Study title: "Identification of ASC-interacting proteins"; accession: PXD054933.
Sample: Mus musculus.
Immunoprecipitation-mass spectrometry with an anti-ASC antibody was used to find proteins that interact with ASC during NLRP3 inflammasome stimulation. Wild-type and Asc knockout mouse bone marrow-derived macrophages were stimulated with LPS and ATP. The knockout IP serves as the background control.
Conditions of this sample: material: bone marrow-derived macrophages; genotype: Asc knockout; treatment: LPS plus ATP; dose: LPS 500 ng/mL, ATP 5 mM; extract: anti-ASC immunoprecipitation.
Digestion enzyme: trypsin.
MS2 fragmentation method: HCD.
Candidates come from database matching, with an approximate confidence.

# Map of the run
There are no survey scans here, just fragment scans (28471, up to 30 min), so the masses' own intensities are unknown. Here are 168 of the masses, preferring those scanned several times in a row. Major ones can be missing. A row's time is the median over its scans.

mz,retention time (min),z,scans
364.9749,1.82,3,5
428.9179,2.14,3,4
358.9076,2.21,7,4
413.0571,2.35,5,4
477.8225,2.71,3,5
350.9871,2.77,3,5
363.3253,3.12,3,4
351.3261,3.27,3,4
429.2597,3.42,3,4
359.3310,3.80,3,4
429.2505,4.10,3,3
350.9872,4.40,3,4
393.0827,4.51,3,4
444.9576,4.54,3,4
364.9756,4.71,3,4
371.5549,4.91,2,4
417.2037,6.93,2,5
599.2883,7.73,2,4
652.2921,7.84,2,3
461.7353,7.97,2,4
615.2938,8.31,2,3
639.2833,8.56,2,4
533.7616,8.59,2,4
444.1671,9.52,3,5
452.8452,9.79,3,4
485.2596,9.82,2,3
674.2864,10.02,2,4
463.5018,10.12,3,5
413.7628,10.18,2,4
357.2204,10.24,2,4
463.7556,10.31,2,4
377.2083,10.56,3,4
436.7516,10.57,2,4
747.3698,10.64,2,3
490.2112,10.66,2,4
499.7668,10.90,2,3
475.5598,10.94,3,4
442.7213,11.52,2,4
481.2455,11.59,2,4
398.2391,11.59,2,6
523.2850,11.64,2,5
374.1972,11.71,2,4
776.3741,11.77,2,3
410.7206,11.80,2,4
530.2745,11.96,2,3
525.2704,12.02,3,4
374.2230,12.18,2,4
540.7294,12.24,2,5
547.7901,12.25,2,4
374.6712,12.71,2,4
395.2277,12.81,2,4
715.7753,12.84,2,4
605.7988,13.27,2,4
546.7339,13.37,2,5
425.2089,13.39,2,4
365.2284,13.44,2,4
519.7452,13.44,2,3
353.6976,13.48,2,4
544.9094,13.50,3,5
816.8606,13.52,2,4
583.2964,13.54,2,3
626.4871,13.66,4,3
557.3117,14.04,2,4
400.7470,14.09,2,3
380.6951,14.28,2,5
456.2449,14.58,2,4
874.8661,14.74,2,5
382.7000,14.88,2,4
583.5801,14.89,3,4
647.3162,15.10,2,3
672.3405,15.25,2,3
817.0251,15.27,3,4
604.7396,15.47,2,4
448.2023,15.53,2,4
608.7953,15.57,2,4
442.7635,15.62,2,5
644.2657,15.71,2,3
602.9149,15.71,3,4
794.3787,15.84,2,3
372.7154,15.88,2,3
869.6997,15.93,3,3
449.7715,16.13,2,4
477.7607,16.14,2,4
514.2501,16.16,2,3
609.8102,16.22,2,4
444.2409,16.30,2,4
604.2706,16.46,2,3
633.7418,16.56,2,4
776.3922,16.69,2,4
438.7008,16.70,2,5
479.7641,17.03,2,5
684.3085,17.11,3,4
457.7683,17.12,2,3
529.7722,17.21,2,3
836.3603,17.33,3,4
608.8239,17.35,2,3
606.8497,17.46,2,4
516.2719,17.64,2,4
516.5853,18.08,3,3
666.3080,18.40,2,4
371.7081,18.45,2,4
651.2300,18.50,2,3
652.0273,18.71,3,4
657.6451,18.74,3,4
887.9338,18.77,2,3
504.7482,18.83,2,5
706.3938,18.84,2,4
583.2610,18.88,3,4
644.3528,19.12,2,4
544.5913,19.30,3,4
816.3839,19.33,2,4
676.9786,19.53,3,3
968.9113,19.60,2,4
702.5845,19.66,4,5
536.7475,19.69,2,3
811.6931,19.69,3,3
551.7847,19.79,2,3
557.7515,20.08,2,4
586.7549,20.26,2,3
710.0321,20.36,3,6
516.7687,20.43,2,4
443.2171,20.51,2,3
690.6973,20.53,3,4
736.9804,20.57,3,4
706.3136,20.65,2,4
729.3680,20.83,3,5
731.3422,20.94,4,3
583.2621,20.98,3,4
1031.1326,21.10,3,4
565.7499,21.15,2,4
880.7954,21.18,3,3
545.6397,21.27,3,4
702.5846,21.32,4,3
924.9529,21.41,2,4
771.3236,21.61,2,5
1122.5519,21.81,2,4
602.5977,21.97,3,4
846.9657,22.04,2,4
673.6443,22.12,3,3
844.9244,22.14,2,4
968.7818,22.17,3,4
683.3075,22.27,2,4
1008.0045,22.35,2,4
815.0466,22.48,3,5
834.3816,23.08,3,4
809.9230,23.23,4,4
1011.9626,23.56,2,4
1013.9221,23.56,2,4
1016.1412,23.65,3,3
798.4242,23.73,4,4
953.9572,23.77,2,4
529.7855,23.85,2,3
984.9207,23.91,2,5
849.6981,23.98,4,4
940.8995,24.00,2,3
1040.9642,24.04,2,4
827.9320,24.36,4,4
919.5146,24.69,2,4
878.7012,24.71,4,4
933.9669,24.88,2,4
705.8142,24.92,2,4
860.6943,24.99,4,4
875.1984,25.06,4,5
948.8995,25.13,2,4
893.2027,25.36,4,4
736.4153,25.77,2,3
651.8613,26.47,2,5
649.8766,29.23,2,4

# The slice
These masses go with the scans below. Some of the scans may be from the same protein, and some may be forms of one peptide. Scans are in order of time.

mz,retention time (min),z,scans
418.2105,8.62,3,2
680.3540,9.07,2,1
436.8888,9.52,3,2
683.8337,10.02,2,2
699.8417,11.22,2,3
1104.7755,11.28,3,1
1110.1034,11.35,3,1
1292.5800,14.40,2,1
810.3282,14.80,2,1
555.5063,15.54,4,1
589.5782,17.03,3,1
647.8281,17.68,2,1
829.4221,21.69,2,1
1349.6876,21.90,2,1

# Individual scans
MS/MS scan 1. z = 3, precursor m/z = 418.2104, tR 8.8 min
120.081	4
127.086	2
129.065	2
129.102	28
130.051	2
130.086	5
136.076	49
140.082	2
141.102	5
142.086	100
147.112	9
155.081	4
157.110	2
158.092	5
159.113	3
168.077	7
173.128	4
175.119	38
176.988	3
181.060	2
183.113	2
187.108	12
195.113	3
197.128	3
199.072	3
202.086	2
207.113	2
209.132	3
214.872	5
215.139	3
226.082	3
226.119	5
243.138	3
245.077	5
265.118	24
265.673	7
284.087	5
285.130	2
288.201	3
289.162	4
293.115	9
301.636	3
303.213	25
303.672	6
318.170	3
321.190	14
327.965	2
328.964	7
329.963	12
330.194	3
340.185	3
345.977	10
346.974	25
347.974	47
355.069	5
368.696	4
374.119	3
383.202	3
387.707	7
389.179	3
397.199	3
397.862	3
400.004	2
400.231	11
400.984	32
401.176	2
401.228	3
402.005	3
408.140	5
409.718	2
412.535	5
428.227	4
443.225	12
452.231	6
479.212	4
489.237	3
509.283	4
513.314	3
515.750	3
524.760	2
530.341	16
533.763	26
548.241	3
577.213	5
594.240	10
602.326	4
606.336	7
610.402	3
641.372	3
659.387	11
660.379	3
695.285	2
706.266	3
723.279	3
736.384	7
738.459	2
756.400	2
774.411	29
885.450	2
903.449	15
Best candidate: K[+58.0055]YEDEINKR
Match confidence: medium
From: Keratin, type II cytoskeletal 1 (KRT1, P04264, Homo sapiens) (or a close relative), a common contaminant, if the peptide is right
Peak assignments: Y immonium (136.076), y1-H2O (157.110), y1-NH3 (158.092), a1 (159.113), y1 (175.119), y3^2 (209.132), y4^2 (265.673), y2 (303.213), y5-H2O^2 (321.190), y5^2 (330.194), internal EDE (374.119), y6^2 (387.707), y3-NH3 (400.231), internal YED (408.140), parent-NH3^3 (412.535), y7-H2O^2 (443.225), y7^2 (452.231), b3 (479.212), y4-NH3 (513.314), y8-H2O^2 (524.760), y4 (530.341), y8^2 (533.763), b4-NH3 (577.213), b4 (594.240), y5-H2O (641.372), y5 (659.387), a5 (695.285), b5-NH3 (706.266), b5 (723.279), y6-H2O (756.400), y6 (774.411), y7-H2O (885.450), y7 (903.449)

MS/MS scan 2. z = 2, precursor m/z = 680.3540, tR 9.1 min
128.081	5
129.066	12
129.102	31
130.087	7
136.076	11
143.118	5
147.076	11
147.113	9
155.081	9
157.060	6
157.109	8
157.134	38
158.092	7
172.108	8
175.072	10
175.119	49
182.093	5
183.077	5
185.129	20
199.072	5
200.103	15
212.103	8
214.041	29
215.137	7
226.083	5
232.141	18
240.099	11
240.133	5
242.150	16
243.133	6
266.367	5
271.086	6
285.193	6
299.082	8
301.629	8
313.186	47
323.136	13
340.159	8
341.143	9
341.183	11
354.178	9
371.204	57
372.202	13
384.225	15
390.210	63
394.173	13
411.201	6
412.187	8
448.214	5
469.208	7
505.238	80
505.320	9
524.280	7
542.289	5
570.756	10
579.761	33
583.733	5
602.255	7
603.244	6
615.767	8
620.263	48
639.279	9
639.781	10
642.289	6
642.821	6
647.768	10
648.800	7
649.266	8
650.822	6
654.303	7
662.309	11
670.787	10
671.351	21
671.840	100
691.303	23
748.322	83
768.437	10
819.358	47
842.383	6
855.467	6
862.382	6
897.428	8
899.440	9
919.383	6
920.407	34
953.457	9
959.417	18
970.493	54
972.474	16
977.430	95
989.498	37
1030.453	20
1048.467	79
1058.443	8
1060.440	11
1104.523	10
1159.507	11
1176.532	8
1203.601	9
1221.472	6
Best candidate: RVDQLKS[+27.9949]DQSR
Match confidence: medium
Also possible: RVDQLK[+27.9949]SDQSR [very low]
These differ only in where the modification sits.
From: Keratin, type II cytoskeletal 1 (KRT1, P04264, Homo sapiens) (or a close relative), a common contaminant
Peak assignments, assuming the first: y1-H2O (157.109), y1-NH3 (158.092), y1 (175.119), y5-H2O^2 (301.629), b3-NH3 (354.178), b3 (371.204), y3-H2O (372.202), y3 (390.210), y4 (505.238), y5-H2O (602.255), y5 (620.263), parent-H2O^2 (671.351), parent-NH3^2 (671.840), b7 (855.467), b8 (970.493), y8-NH3 (972.474), y8 (989.498), y9 (1104.523), y10 (1203.601)

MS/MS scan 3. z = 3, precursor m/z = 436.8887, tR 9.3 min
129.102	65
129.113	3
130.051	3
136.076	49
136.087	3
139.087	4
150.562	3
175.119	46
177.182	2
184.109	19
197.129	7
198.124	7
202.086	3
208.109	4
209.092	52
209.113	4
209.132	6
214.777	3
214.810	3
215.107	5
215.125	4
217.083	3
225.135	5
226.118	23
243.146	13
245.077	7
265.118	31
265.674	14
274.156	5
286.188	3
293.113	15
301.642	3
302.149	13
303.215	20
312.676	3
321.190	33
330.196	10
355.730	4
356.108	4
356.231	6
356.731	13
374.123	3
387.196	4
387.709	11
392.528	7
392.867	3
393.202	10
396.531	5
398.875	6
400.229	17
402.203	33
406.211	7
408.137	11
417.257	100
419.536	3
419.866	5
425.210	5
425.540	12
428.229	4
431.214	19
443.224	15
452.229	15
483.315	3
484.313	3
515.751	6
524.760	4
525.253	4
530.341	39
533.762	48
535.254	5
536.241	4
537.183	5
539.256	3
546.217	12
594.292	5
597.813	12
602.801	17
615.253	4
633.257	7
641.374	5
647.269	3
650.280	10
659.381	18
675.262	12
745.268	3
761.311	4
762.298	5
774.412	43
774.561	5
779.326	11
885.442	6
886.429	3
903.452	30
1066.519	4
Best candidate: NKYEDEINKR
Match confidence: high
From: Keratin, type II cytoskeletal 1 (KRT1, P04264, Homo sapiens) (or a close relative), a common contaminant
Peak assignments: R immonium (129.113), Y immonium (136.076), y1 (175.119), y3^2 (209.132), internal ED-CO (217.083), b2-H2O (225.135), b2-NH3 (226.118), b2 (243.146), internal ED (245.077), internal YE-CO (265.118), y4^2 (265.674), y2-NH3 (286.188), internal YE (293.113), y2 (303.215), y5-H2O^2 (321.190), y5^2 (330.196), internal EDE-H2O (356.108), internal INK (356.231), internal EDE (374.123), y6^2 (387.709), y9^3 (398.875), y3-NH3 (400.229), b3 (406.211), y3 (417.257), parent-NH3^3 (431.214), y7-H2O^2 (443.224), y7^2 (452.229), y8-H2O^2 (524.760), y8-NH3^2 (525.253), y4 (530.341), y8^2 (533.762), b4 (535.254), internal YEDE (537.183), y9^2 (597.813), b5-NH3 (633.257), y5-H2O (641.374), b5 (650.280), y5 (659.381), b6-H2O (761.311), b6-NH3 (762.298), y6 (774.412), b6 (779.326), y7-H2O (885.442), y7-NH3 (886.429), y7 (903.452), y8 (1066.519)

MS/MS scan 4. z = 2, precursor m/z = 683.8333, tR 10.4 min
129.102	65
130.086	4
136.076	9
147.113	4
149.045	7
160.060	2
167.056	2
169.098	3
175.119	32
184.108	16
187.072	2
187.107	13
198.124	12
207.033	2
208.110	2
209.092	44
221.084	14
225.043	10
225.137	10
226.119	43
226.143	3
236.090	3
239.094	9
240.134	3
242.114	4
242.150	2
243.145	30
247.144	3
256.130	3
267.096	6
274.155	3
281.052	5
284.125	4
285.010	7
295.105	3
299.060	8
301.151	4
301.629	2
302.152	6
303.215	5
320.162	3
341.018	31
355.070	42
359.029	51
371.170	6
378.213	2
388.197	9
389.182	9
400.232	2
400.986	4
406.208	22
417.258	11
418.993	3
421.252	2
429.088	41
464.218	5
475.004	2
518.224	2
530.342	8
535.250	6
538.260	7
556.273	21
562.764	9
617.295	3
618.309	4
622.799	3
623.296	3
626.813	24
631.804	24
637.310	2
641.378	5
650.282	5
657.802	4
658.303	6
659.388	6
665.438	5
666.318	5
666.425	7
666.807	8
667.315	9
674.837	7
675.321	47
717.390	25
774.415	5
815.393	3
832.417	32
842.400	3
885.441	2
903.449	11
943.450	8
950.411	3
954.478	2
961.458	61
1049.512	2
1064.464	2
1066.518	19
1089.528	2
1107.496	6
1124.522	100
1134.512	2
Best candidate: no peptide assigned

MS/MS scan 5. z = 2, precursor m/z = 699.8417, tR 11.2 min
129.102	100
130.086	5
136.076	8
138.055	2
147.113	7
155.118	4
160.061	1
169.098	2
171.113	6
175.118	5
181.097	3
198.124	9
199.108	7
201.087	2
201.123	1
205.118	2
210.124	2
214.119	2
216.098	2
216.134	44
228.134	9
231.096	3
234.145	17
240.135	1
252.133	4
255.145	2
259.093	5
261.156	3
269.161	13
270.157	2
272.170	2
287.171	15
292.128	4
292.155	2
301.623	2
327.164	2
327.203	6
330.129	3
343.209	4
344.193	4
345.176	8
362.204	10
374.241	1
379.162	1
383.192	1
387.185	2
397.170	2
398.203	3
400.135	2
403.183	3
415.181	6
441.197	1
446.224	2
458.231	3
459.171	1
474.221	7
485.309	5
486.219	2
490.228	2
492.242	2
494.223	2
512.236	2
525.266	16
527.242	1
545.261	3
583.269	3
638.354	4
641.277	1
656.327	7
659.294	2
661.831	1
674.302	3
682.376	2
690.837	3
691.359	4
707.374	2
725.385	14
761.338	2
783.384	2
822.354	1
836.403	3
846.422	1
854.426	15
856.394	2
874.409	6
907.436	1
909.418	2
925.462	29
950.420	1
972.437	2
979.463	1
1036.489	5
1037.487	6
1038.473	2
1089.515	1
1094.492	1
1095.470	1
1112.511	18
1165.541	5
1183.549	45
Best candidate: unknown

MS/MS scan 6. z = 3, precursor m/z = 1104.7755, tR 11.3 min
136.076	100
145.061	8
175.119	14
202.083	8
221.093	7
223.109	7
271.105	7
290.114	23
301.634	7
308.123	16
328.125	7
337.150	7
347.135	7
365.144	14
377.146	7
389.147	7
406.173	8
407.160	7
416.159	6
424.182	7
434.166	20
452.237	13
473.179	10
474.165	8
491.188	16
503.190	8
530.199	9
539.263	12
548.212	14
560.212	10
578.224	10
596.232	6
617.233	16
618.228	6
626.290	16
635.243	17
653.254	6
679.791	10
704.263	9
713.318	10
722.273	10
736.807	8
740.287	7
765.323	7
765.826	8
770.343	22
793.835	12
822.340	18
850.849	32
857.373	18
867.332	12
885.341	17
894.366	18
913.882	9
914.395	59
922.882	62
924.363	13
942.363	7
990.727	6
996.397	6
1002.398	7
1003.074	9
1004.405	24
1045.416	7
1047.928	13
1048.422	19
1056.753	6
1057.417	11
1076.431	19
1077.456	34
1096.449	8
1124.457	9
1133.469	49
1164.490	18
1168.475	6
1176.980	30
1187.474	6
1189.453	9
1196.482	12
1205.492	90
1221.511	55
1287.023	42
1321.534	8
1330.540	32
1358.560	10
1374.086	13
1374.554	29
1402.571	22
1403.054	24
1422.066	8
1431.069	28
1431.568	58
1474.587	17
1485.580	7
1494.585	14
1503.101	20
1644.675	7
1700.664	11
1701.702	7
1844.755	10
Best candidate: GSYGSGGSSYGSGGGSYGSGGGGGGHGSYGSGSSSGGYR
Match confidence: high
From: Keratin, type II cytoskeletal 1 (KRT1, P04264, Homo sapiens) (or a close relative), a common contaminant
Peak assignments: Y immonium (136.076), b2 (145.061), y1 (175.119), internal GSG (202.083), internal YG (221.093), b3-H2O (290.114), b3 (308.123), a4 (337.150), b4-H2O (347.135), b4 (365.144), b5-H2O (434.166), b6-H2O (491.188), y5 (539.263), b7-H2O (548.212), y6 (626.290), b8-H2O (635.243), b8 (653.254), y14^2 (679.791), y7 (713.318), b9-H2O (722.273), y16^2 (736.807), b9 (740.287), y17^2 (765.323), y17^2 isotope (765.826), y8 (770.343), y18^2 (793.835), y19^2 (822.340), y20^2 (850.849), y9 (857.373), b10-H2O (885.341), y21^2 (894.366), y22-H2O^2 (913.882), y10 (914.395), y22^2 (922.882), b11-H2O (942.363), y36^3 (1002.398), y23^2 (1004.405), y24^2 (1047.928), y24^2 isotope (1048.422), y37^3 (1056.753), y25^2 (1076.431), y11 (1077.456), y26-NH3^2 (1096.449), y27-H2O^2 (1124.457), y27^2 (1133.469), y12 (1164.490), y28-NH3^2 (1168.475), y28^2 (1176.980), y29-H2O^2 (1196.482), y29^2 (1205.492), y13 (1221.511), y30^2 (1287.023), y31-H2O^2 (1321.534), y31^2 (1330.540), y14 (1358.560), y33^2 (1402.571), b35-H2O^2 (1422.066), b35^2 (1431.069), b35^2 isotope (1431.568), y35^2 (1474.587), y36-NH3^2 (1494.585), y36^2 (1503.101), y22 (1844.755)

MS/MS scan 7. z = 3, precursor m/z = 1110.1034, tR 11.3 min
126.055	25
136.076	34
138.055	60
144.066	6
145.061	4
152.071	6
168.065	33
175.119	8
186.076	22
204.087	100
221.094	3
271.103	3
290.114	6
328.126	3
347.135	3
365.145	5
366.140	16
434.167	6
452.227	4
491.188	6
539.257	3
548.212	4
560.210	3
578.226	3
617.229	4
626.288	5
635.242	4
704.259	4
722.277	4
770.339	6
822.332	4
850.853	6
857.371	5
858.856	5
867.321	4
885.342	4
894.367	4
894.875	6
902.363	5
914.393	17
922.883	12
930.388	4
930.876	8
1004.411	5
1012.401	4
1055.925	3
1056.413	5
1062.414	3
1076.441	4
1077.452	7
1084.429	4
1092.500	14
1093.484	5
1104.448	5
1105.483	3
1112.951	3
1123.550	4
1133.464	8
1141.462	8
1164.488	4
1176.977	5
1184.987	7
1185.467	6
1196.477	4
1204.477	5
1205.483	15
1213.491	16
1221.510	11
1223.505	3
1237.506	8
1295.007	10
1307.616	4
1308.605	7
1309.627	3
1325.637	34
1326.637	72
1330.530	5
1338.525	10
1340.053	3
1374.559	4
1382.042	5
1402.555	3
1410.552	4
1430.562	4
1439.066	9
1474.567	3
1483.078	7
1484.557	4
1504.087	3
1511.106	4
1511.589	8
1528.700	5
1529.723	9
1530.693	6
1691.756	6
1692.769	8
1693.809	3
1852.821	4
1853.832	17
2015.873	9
Relative to scan 6, the neutral mass is about 15.98 Da heavier. The peaks in common include scan 6's y5, y6, y8, y9, y10, y11, y12 and y13. Shifted by that mass, divided by the ion's charge: scan 6's b35^2 to 1439.066, y14 to 1374.559, y20^2 to 858.856, y21^2 to 902.363, y22^2 to 930.876.
Best candidate: GSYGSGGSSYGSGGGSYGSGGGGGGH[+15.9949]GSYGSGSSSGGYR
Match confidence: medium
From: Keratin, type II cytoskeletal 1 (KRT1, P04264, Homo sapiens) (or a close relative), a common contaminant, if the peptide is right
Peak assignments: Y immonium (136.076), b2 (145.061), y1 (175.119), b3-H2O (290.114), b4-H2O (347.135), b4 (365.145), b5-H2O (434.167), y4 (452.227), b6-H2O (491.188), y5 (539.257), b7-H2O (548.212), y6 (626.288), b8-H2O (635.242), b9-H2O (722.277), y8 (770.339), y9 (857.371), y20^2 (858.856), b10-H2O (885.342), y21^2 (902.363), y10 (914.393), y22^2 (930.876), y23^2 (1012.401), y24^2 (1055.925), y11 (1077.452), y25^2 (1084.429), parent-NH3^3 (1104.448), y26^2 (1112.951), y27^2 (1141.462), y12 (1164.488), y28^2 (1184.987), y13-NH3 (1204.477), y29^2 (1213.491), y13 (1221.510), y30^2 (1295.007), y31^2 (1338.525), y14 (1374.559), y32^2 (1382.042), y33^2 (1410.552), y34-NH3^2 (1430.562), b35^2 (1439.066), y36^2 (1511.106)

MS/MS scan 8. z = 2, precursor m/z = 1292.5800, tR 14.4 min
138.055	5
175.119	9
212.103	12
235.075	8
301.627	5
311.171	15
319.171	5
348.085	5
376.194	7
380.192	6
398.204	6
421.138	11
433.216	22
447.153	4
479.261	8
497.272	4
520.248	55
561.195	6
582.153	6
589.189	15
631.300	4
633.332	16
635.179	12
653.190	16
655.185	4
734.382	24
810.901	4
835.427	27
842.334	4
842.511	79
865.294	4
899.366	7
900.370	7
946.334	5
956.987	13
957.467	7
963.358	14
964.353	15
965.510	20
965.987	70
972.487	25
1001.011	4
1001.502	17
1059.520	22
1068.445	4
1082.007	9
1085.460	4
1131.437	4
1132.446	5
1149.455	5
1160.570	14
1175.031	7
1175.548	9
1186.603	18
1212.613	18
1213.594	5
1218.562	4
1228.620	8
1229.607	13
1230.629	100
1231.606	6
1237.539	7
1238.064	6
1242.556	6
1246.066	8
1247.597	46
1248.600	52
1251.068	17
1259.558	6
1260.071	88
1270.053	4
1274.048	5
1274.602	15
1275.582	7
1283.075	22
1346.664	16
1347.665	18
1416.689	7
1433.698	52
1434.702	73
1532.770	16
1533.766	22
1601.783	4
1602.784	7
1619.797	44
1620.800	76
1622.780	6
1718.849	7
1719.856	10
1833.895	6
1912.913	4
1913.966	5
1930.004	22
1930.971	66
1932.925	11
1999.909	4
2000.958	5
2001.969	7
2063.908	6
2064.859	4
Best candidate: M[+15.9949]SGEC[+58.0055]APN[+0.9840]VSVSVSTSHTTISGGGSR isolated at M+1
Match confidence: fairly high
Also possible: M[+15.9949]SGEC[+58.0055]APNVSVSVSTSHTTISGGGSR isolated at M+2 [very low]
The extra dalton could be deamidation or an isotope peak.
From: Keratin, type II cytoskeletal 1 (KRT1, P04264, Homo sapiens) (or a close relative), a common contaminant
Peak assignments, assuming the first: y1 (175.119), b2 (235.075), y3 (319.171), internal GEC[+58.0055] (348.085), y4 (376.194), b4 (421.138), y5 (433.216), y6 (520.248), b5 (582.153), b6-CH4SO (589.189), y7 (633.332), b6-H2O (635.179), b6 (653.190), y8 (734.382), y9 (835.427), b9-H2O (946.334), y20-NH3^2 (957.467), y20^2 (965.987), y10 (972.487), y21^2 (1001.502), y11 (1059.520), y22^2 (1082.007), y12 (1160.570), y24^2 (1175.031), y25^2 (1218.562), y13 (1247.597), y13 isotope (1248.600), parent-CH4SO^2 (1260.071), parent-H2O^2 (1283.075), y14 (1346.664), y14 isotope (1347.665), y15-NH3 (1416.689), y15 (1433.698), y15 isotope (1434.702), y16 (1532.770), y16 isotope (1533.766), y17-H2O (1601.783), y17-NH3 (1602.784), y17 (1619.797), y17 isotope (1620.800), y18 (1718.849), y18 isotope (1719.856), y19 (1833.895), y21 (2001.969), b20 (2063.908)

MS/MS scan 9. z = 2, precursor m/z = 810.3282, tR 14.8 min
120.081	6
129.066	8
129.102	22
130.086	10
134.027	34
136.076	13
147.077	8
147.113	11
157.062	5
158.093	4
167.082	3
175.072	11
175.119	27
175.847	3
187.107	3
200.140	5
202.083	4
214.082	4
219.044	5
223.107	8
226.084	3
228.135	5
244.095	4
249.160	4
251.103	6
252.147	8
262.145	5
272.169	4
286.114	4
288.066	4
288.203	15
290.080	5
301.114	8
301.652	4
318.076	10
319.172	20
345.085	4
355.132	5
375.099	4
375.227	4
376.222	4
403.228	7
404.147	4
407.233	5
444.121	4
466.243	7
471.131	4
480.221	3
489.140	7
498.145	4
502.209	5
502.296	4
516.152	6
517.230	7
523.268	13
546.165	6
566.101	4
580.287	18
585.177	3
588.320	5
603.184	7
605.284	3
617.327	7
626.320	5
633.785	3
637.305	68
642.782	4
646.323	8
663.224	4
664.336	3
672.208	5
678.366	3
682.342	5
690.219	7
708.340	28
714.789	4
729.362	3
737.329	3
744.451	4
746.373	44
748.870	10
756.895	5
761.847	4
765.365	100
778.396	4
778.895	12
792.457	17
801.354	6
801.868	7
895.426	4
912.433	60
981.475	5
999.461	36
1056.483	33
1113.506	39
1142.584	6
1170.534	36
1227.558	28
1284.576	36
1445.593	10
Best candidate: SSC[+58.0055]GGGGGSFGAGGGFGSR
Match confidence: fairly high
From: Keratin, type II cytoskeletal 1 (KRT1, P04264, Homo sapiens) (or a close relative), a common contaminant
Peak assignments: F immonium (120.081), internal GA (129.066), a2 (147.077), b2-H2O (157.062), y1-NH3 (158.093), b2 (175.072), y1 (175.119), internal GGS (202.083), internal C[+58.0055]G (219.044), b3-H2O (318.076), y3 (319.172), b4-H2O (375.099), y4 (466.243), b6-H2O (489.140), y5 (523.268), b7-H2O (546.165), y6 (580.287), b8-H2O (603.184), y15-H2O^2 (605.284), y16-H2O^2 (633.785), y7 (637.305), y16^2 (642.782), b9-H2O (690.219), y8 (708.340), y17-NH3^2 (714.789), y9 (765.365), y10 (912.433), y11 (999.461), y12 (1056.483), y13 (1113.506), y14 (1170.534), y15 (1227.558), y16 (1284.576), y17 (1445.593)

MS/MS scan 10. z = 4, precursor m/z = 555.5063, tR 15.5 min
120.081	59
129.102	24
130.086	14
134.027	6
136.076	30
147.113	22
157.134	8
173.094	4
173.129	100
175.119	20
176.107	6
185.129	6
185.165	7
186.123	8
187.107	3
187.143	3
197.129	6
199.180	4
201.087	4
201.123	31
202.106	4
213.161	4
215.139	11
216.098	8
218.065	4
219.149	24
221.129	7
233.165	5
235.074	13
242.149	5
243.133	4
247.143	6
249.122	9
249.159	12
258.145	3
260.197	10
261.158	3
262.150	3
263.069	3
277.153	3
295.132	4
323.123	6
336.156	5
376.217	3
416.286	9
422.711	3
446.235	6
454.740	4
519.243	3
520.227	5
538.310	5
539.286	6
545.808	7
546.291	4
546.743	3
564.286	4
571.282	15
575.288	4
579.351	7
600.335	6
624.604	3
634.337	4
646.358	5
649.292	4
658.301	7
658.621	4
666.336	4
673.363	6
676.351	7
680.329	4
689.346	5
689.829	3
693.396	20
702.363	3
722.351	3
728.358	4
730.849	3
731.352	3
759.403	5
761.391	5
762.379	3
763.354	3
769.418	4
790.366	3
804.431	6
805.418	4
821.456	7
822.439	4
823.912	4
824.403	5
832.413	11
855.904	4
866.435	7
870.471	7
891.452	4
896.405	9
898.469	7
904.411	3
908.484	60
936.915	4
Best candidate: VFTC[+58.0055]SVM[+15.9949]HEALHNHYTQK
Match confidence: medium
Also possible: VFTC[+58.0055]SVMHEALH[+15.9949]NHYTQK [very low]
These differ only in where the modification sits.
Peak assignments, assuming the first: F immonium (120.081), y1-H2O (129.102), y1-NH3 (130.086), Y immonium (136.076), y1 (147.113), a2 (219.149), b2 (247.143), y2-NH3 (258.145), y3 (376.217), y4 (539.286), y15^3 (624.604), y16^3 (658.301), y5 (676.351), y11-H2O^2 (680.329), y11^2 (689.346), y14^2 (855.904)

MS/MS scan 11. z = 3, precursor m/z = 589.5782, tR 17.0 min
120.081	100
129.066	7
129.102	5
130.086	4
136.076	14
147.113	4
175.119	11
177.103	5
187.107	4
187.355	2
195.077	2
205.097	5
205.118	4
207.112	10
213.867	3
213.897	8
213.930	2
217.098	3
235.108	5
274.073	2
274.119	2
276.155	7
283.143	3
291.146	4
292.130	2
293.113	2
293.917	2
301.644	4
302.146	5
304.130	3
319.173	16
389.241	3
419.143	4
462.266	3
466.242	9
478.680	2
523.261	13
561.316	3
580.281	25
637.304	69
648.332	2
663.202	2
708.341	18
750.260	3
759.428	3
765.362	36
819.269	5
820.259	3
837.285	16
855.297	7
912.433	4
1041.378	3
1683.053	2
Against scan 9, this peptide measures about 147.07 Da heavier. Shared peaks include that scan's y3, y4, y5, y6, y7, y8, y9 and y10.
Best candidate: FSSC[+58.0055]GGGGGSFGAGGGFGSR
Match confidence: fairly high
From: Keratin, type II cytoskeletal 1 (KRT1, P04264, Homo sapiens) (or a close relative), a common contaminant
Peak assignments: F immonium (120.081), internal GA (129.066), y1 (175.119), internal FG-CO (177.103), internal FG (205.097), a2 (207.112), b2-H2O (217.098), b2 (235.108), internal GSF-H2O (274.119), internal GSF (292.130), y3-NH3 (302.146), b3-H2O (304.130), y3 (319.173), y4 (466.242), y5 (523.261), y6 (580.281), y7 (637.304), y8 (708.341), y9 (765.362), b10-H2O (837.285), b10 (855.297), y10 (912.433), b12-H2O (1041.378)

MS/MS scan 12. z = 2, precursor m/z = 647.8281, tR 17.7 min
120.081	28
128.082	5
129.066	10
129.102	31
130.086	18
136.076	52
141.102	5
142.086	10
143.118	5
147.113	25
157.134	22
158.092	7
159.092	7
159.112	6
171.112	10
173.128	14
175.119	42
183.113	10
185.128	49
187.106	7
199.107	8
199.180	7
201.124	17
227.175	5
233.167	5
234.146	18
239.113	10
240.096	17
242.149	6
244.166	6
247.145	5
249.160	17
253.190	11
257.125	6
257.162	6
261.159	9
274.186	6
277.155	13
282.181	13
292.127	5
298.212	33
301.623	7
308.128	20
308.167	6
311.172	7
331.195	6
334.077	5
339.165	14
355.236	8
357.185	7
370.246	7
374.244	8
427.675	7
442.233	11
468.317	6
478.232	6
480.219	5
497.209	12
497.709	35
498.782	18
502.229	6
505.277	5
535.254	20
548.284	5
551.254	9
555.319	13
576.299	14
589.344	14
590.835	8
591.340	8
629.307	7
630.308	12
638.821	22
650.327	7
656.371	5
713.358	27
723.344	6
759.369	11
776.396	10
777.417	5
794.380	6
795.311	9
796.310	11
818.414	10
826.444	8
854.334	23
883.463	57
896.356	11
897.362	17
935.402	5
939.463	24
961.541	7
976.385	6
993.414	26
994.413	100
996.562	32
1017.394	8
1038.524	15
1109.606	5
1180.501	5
Best candidate: QQVYQLGGIC[+58.0055]K
Match confidence: fairly high
From: Plakophilin-1 (Pkp1, P97350)
Peak assignments: y1-H2O (129.102), y1-NH3 (130.086), Y immonium (136.076), y1 (147.113), b2-H2O (239.113), b2-NH3 (240.096), b2 (257.125), y2 (308.128), b3-NH3 (339.165), y4 (478.232), b4-NH3 (502.229), y5 (535.254), b5-H2O (629.307), parent-H2O^2 (638.821), y7-NH3 (759.369), y7 (776.396), y8 (939.463), y9 (1038.524)
Likely co-fragmented peptide: LAILGIHNEVSK, 2+, precursor 647.38. Ions: b2 (185.128), y2 (234.146), b3 (298.212), b5 (468.317), y5 (576.299), y6 (713.358), y7 (826.444), y8 (883.463), b9 (961.541)

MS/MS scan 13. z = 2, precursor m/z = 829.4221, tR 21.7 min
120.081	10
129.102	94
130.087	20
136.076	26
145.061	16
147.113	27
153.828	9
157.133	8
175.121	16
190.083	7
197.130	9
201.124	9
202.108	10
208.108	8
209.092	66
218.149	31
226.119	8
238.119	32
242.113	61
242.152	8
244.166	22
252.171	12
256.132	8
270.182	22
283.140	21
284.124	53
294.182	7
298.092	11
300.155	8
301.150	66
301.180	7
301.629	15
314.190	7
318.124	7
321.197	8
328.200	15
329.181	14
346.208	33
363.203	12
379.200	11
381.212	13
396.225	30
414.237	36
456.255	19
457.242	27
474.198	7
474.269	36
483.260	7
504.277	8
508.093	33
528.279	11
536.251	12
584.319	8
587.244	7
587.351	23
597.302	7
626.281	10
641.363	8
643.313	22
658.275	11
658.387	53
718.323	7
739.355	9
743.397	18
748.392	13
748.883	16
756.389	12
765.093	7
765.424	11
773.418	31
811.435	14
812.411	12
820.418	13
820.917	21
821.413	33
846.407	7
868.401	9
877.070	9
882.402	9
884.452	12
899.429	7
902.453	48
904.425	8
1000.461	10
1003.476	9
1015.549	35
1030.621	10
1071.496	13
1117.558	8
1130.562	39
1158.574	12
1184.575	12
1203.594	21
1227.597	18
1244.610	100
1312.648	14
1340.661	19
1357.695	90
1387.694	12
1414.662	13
Best candidate: NK[+58.0055]LNDLEDALQQAK
Match confidence: low
From: Keratin, type II cytoskeletal 1 (KRT1, P04264, Homo sapiens) (or a close relative), a common contaminant, if the peptide is right
Peak assignments: y1-H2O (129.102), y1-NH3 (130.087), y1 (147.113), y2-NH3 (201.124), y2 (218.149), internal LQ (242.152), b2-H2O (283.140), b2-NH3 (284.124), internal DAL (300.155), b2 (301.150), y3-H2O (328.200), y3-NH3 (329.181), y3 (346.208), b3-H2O (396.225), b3 (414.237), y4-H2O (456.255), y4-NH3 (457.242), y4 (474.269), b4 (528.279), b9^2 (536.251), y5 (587.351), b5-NH3 (626.281), y6-NH3 (641.363), b5 (643.313), y6 (658.387), b6-NH3 (739.355), b6 (756.389), y7 (773.418), parent-H2O^2 (820.418), parent-NH3^2 (820.917), parent-NH3^2 isotope (821.413), b7-NH3 (868.401), y8-H2O (884.452), y8 (902.453), b8 (1000.461), y9 (1015.549), b9 (1071.496), y10 (1130.562), b10 (1184.575), y11-NH3 (1227.597), y11 (1244.610), b11 (1312.648), y12-NH3 (1340.661), y12 (1357.695)

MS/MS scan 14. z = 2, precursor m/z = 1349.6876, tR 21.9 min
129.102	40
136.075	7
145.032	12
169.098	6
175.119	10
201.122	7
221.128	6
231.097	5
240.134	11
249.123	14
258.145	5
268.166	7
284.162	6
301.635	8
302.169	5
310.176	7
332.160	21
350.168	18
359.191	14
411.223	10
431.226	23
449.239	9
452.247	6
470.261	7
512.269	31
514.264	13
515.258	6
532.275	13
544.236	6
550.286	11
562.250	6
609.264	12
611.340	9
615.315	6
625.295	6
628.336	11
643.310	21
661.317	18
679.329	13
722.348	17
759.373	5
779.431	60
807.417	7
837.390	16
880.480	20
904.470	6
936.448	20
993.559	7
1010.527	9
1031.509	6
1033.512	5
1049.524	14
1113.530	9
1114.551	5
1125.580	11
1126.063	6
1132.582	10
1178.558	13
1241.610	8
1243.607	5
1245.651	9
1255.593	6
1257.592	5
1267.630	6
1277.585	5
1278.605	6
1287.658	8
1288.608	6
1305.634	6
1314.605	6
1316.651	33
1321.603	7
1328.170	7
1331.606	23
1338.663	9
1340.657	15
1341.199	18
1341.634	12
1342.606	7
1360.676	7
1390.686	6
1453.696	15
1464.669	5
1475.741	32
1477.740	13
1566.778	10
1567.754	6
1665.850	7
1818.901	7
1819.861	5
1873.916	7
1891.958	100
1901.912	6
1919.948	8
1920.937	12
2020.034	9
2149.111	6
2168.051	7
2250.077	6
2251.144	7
Best candidate: no reliable match

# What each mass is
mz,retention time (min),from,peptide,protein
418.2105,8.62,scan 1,K[+58.0055]YEDEINKR (uncertain),"KRT1 of Homo sapiens (or a close relative), a contaminant, if the peptide is right"
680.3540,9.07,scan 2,RVDQLKS[+27.9949]DQSR (site uncertain),"KRT1 of Homo sapiens (or a close relative), a contaminant"
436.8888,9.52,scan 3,NKYEDEINKR,"KRT1 of Homo sapiens (or a close relative), a contaminant"
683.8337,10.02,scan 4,not assigned,-
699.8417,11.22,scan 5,not assigned,-
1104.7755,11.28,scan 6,GSYGSGGSSYGSGGGSYGSGGGGGGHGSYGSGSSSGGYR,"KRT1 of Homo sapiens (or a close relative), a contaminant"
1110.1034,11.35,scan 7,GSYGSGGSSYGSGGGSYGSGGGGGGH[+15.9949]GSYGSGSSSGGYR (uncertain),"KRT1 of Homo sapiens (or a close relative), a contaminant, if the peptide is right"
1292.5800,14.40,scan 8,M[+15.9949]SGEC[+58.0055]APN[+0.9840]VSVSVSTSHTTISGGGSR isolated at M+1,"KRT1 of Homo sapiens (or a close relative), a contaminant"
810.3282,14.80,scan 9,SSC[+58.0055]GGGGGSFGAGGGFGSR,"KRT1 of Homo sapiens (or a close relative), a contaminant"
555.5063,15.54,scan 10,VFTC[+58.0055]SVM[+15.9949]HEALHNHYTQK (uncertain),-
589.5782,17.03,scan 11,FSSC[+58.0055]GGGGGSFGAGGGFGSR,"KRT1 of Homo sapiens (or a close relative), a contaminant"
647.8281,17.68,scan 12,QQVYQLGGIC[+58.0055]K,Pkp1
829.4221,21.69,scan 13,NK[+58.0055]LNDLEDALQQAK (uncertain),"KRT1 of Homo sapiens (or a close relative), a contaminant, if the peptide is right"
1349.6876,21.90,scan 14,not assigned,-

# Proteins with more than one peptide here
- Scans 2, 3, 6, 8, 9 and 11: 6 peptides of Keratin, type II cytoskeletal 1 (KRT1, P04264, Homo sapiens), a common contaminant. These scans cover residues 46-65, 241-251, 268-277, 493-518 and 550-588 of its 644 residues. 1 of the peptides could also come from a close relative. Scans 1, 7 and 13 may belong here too.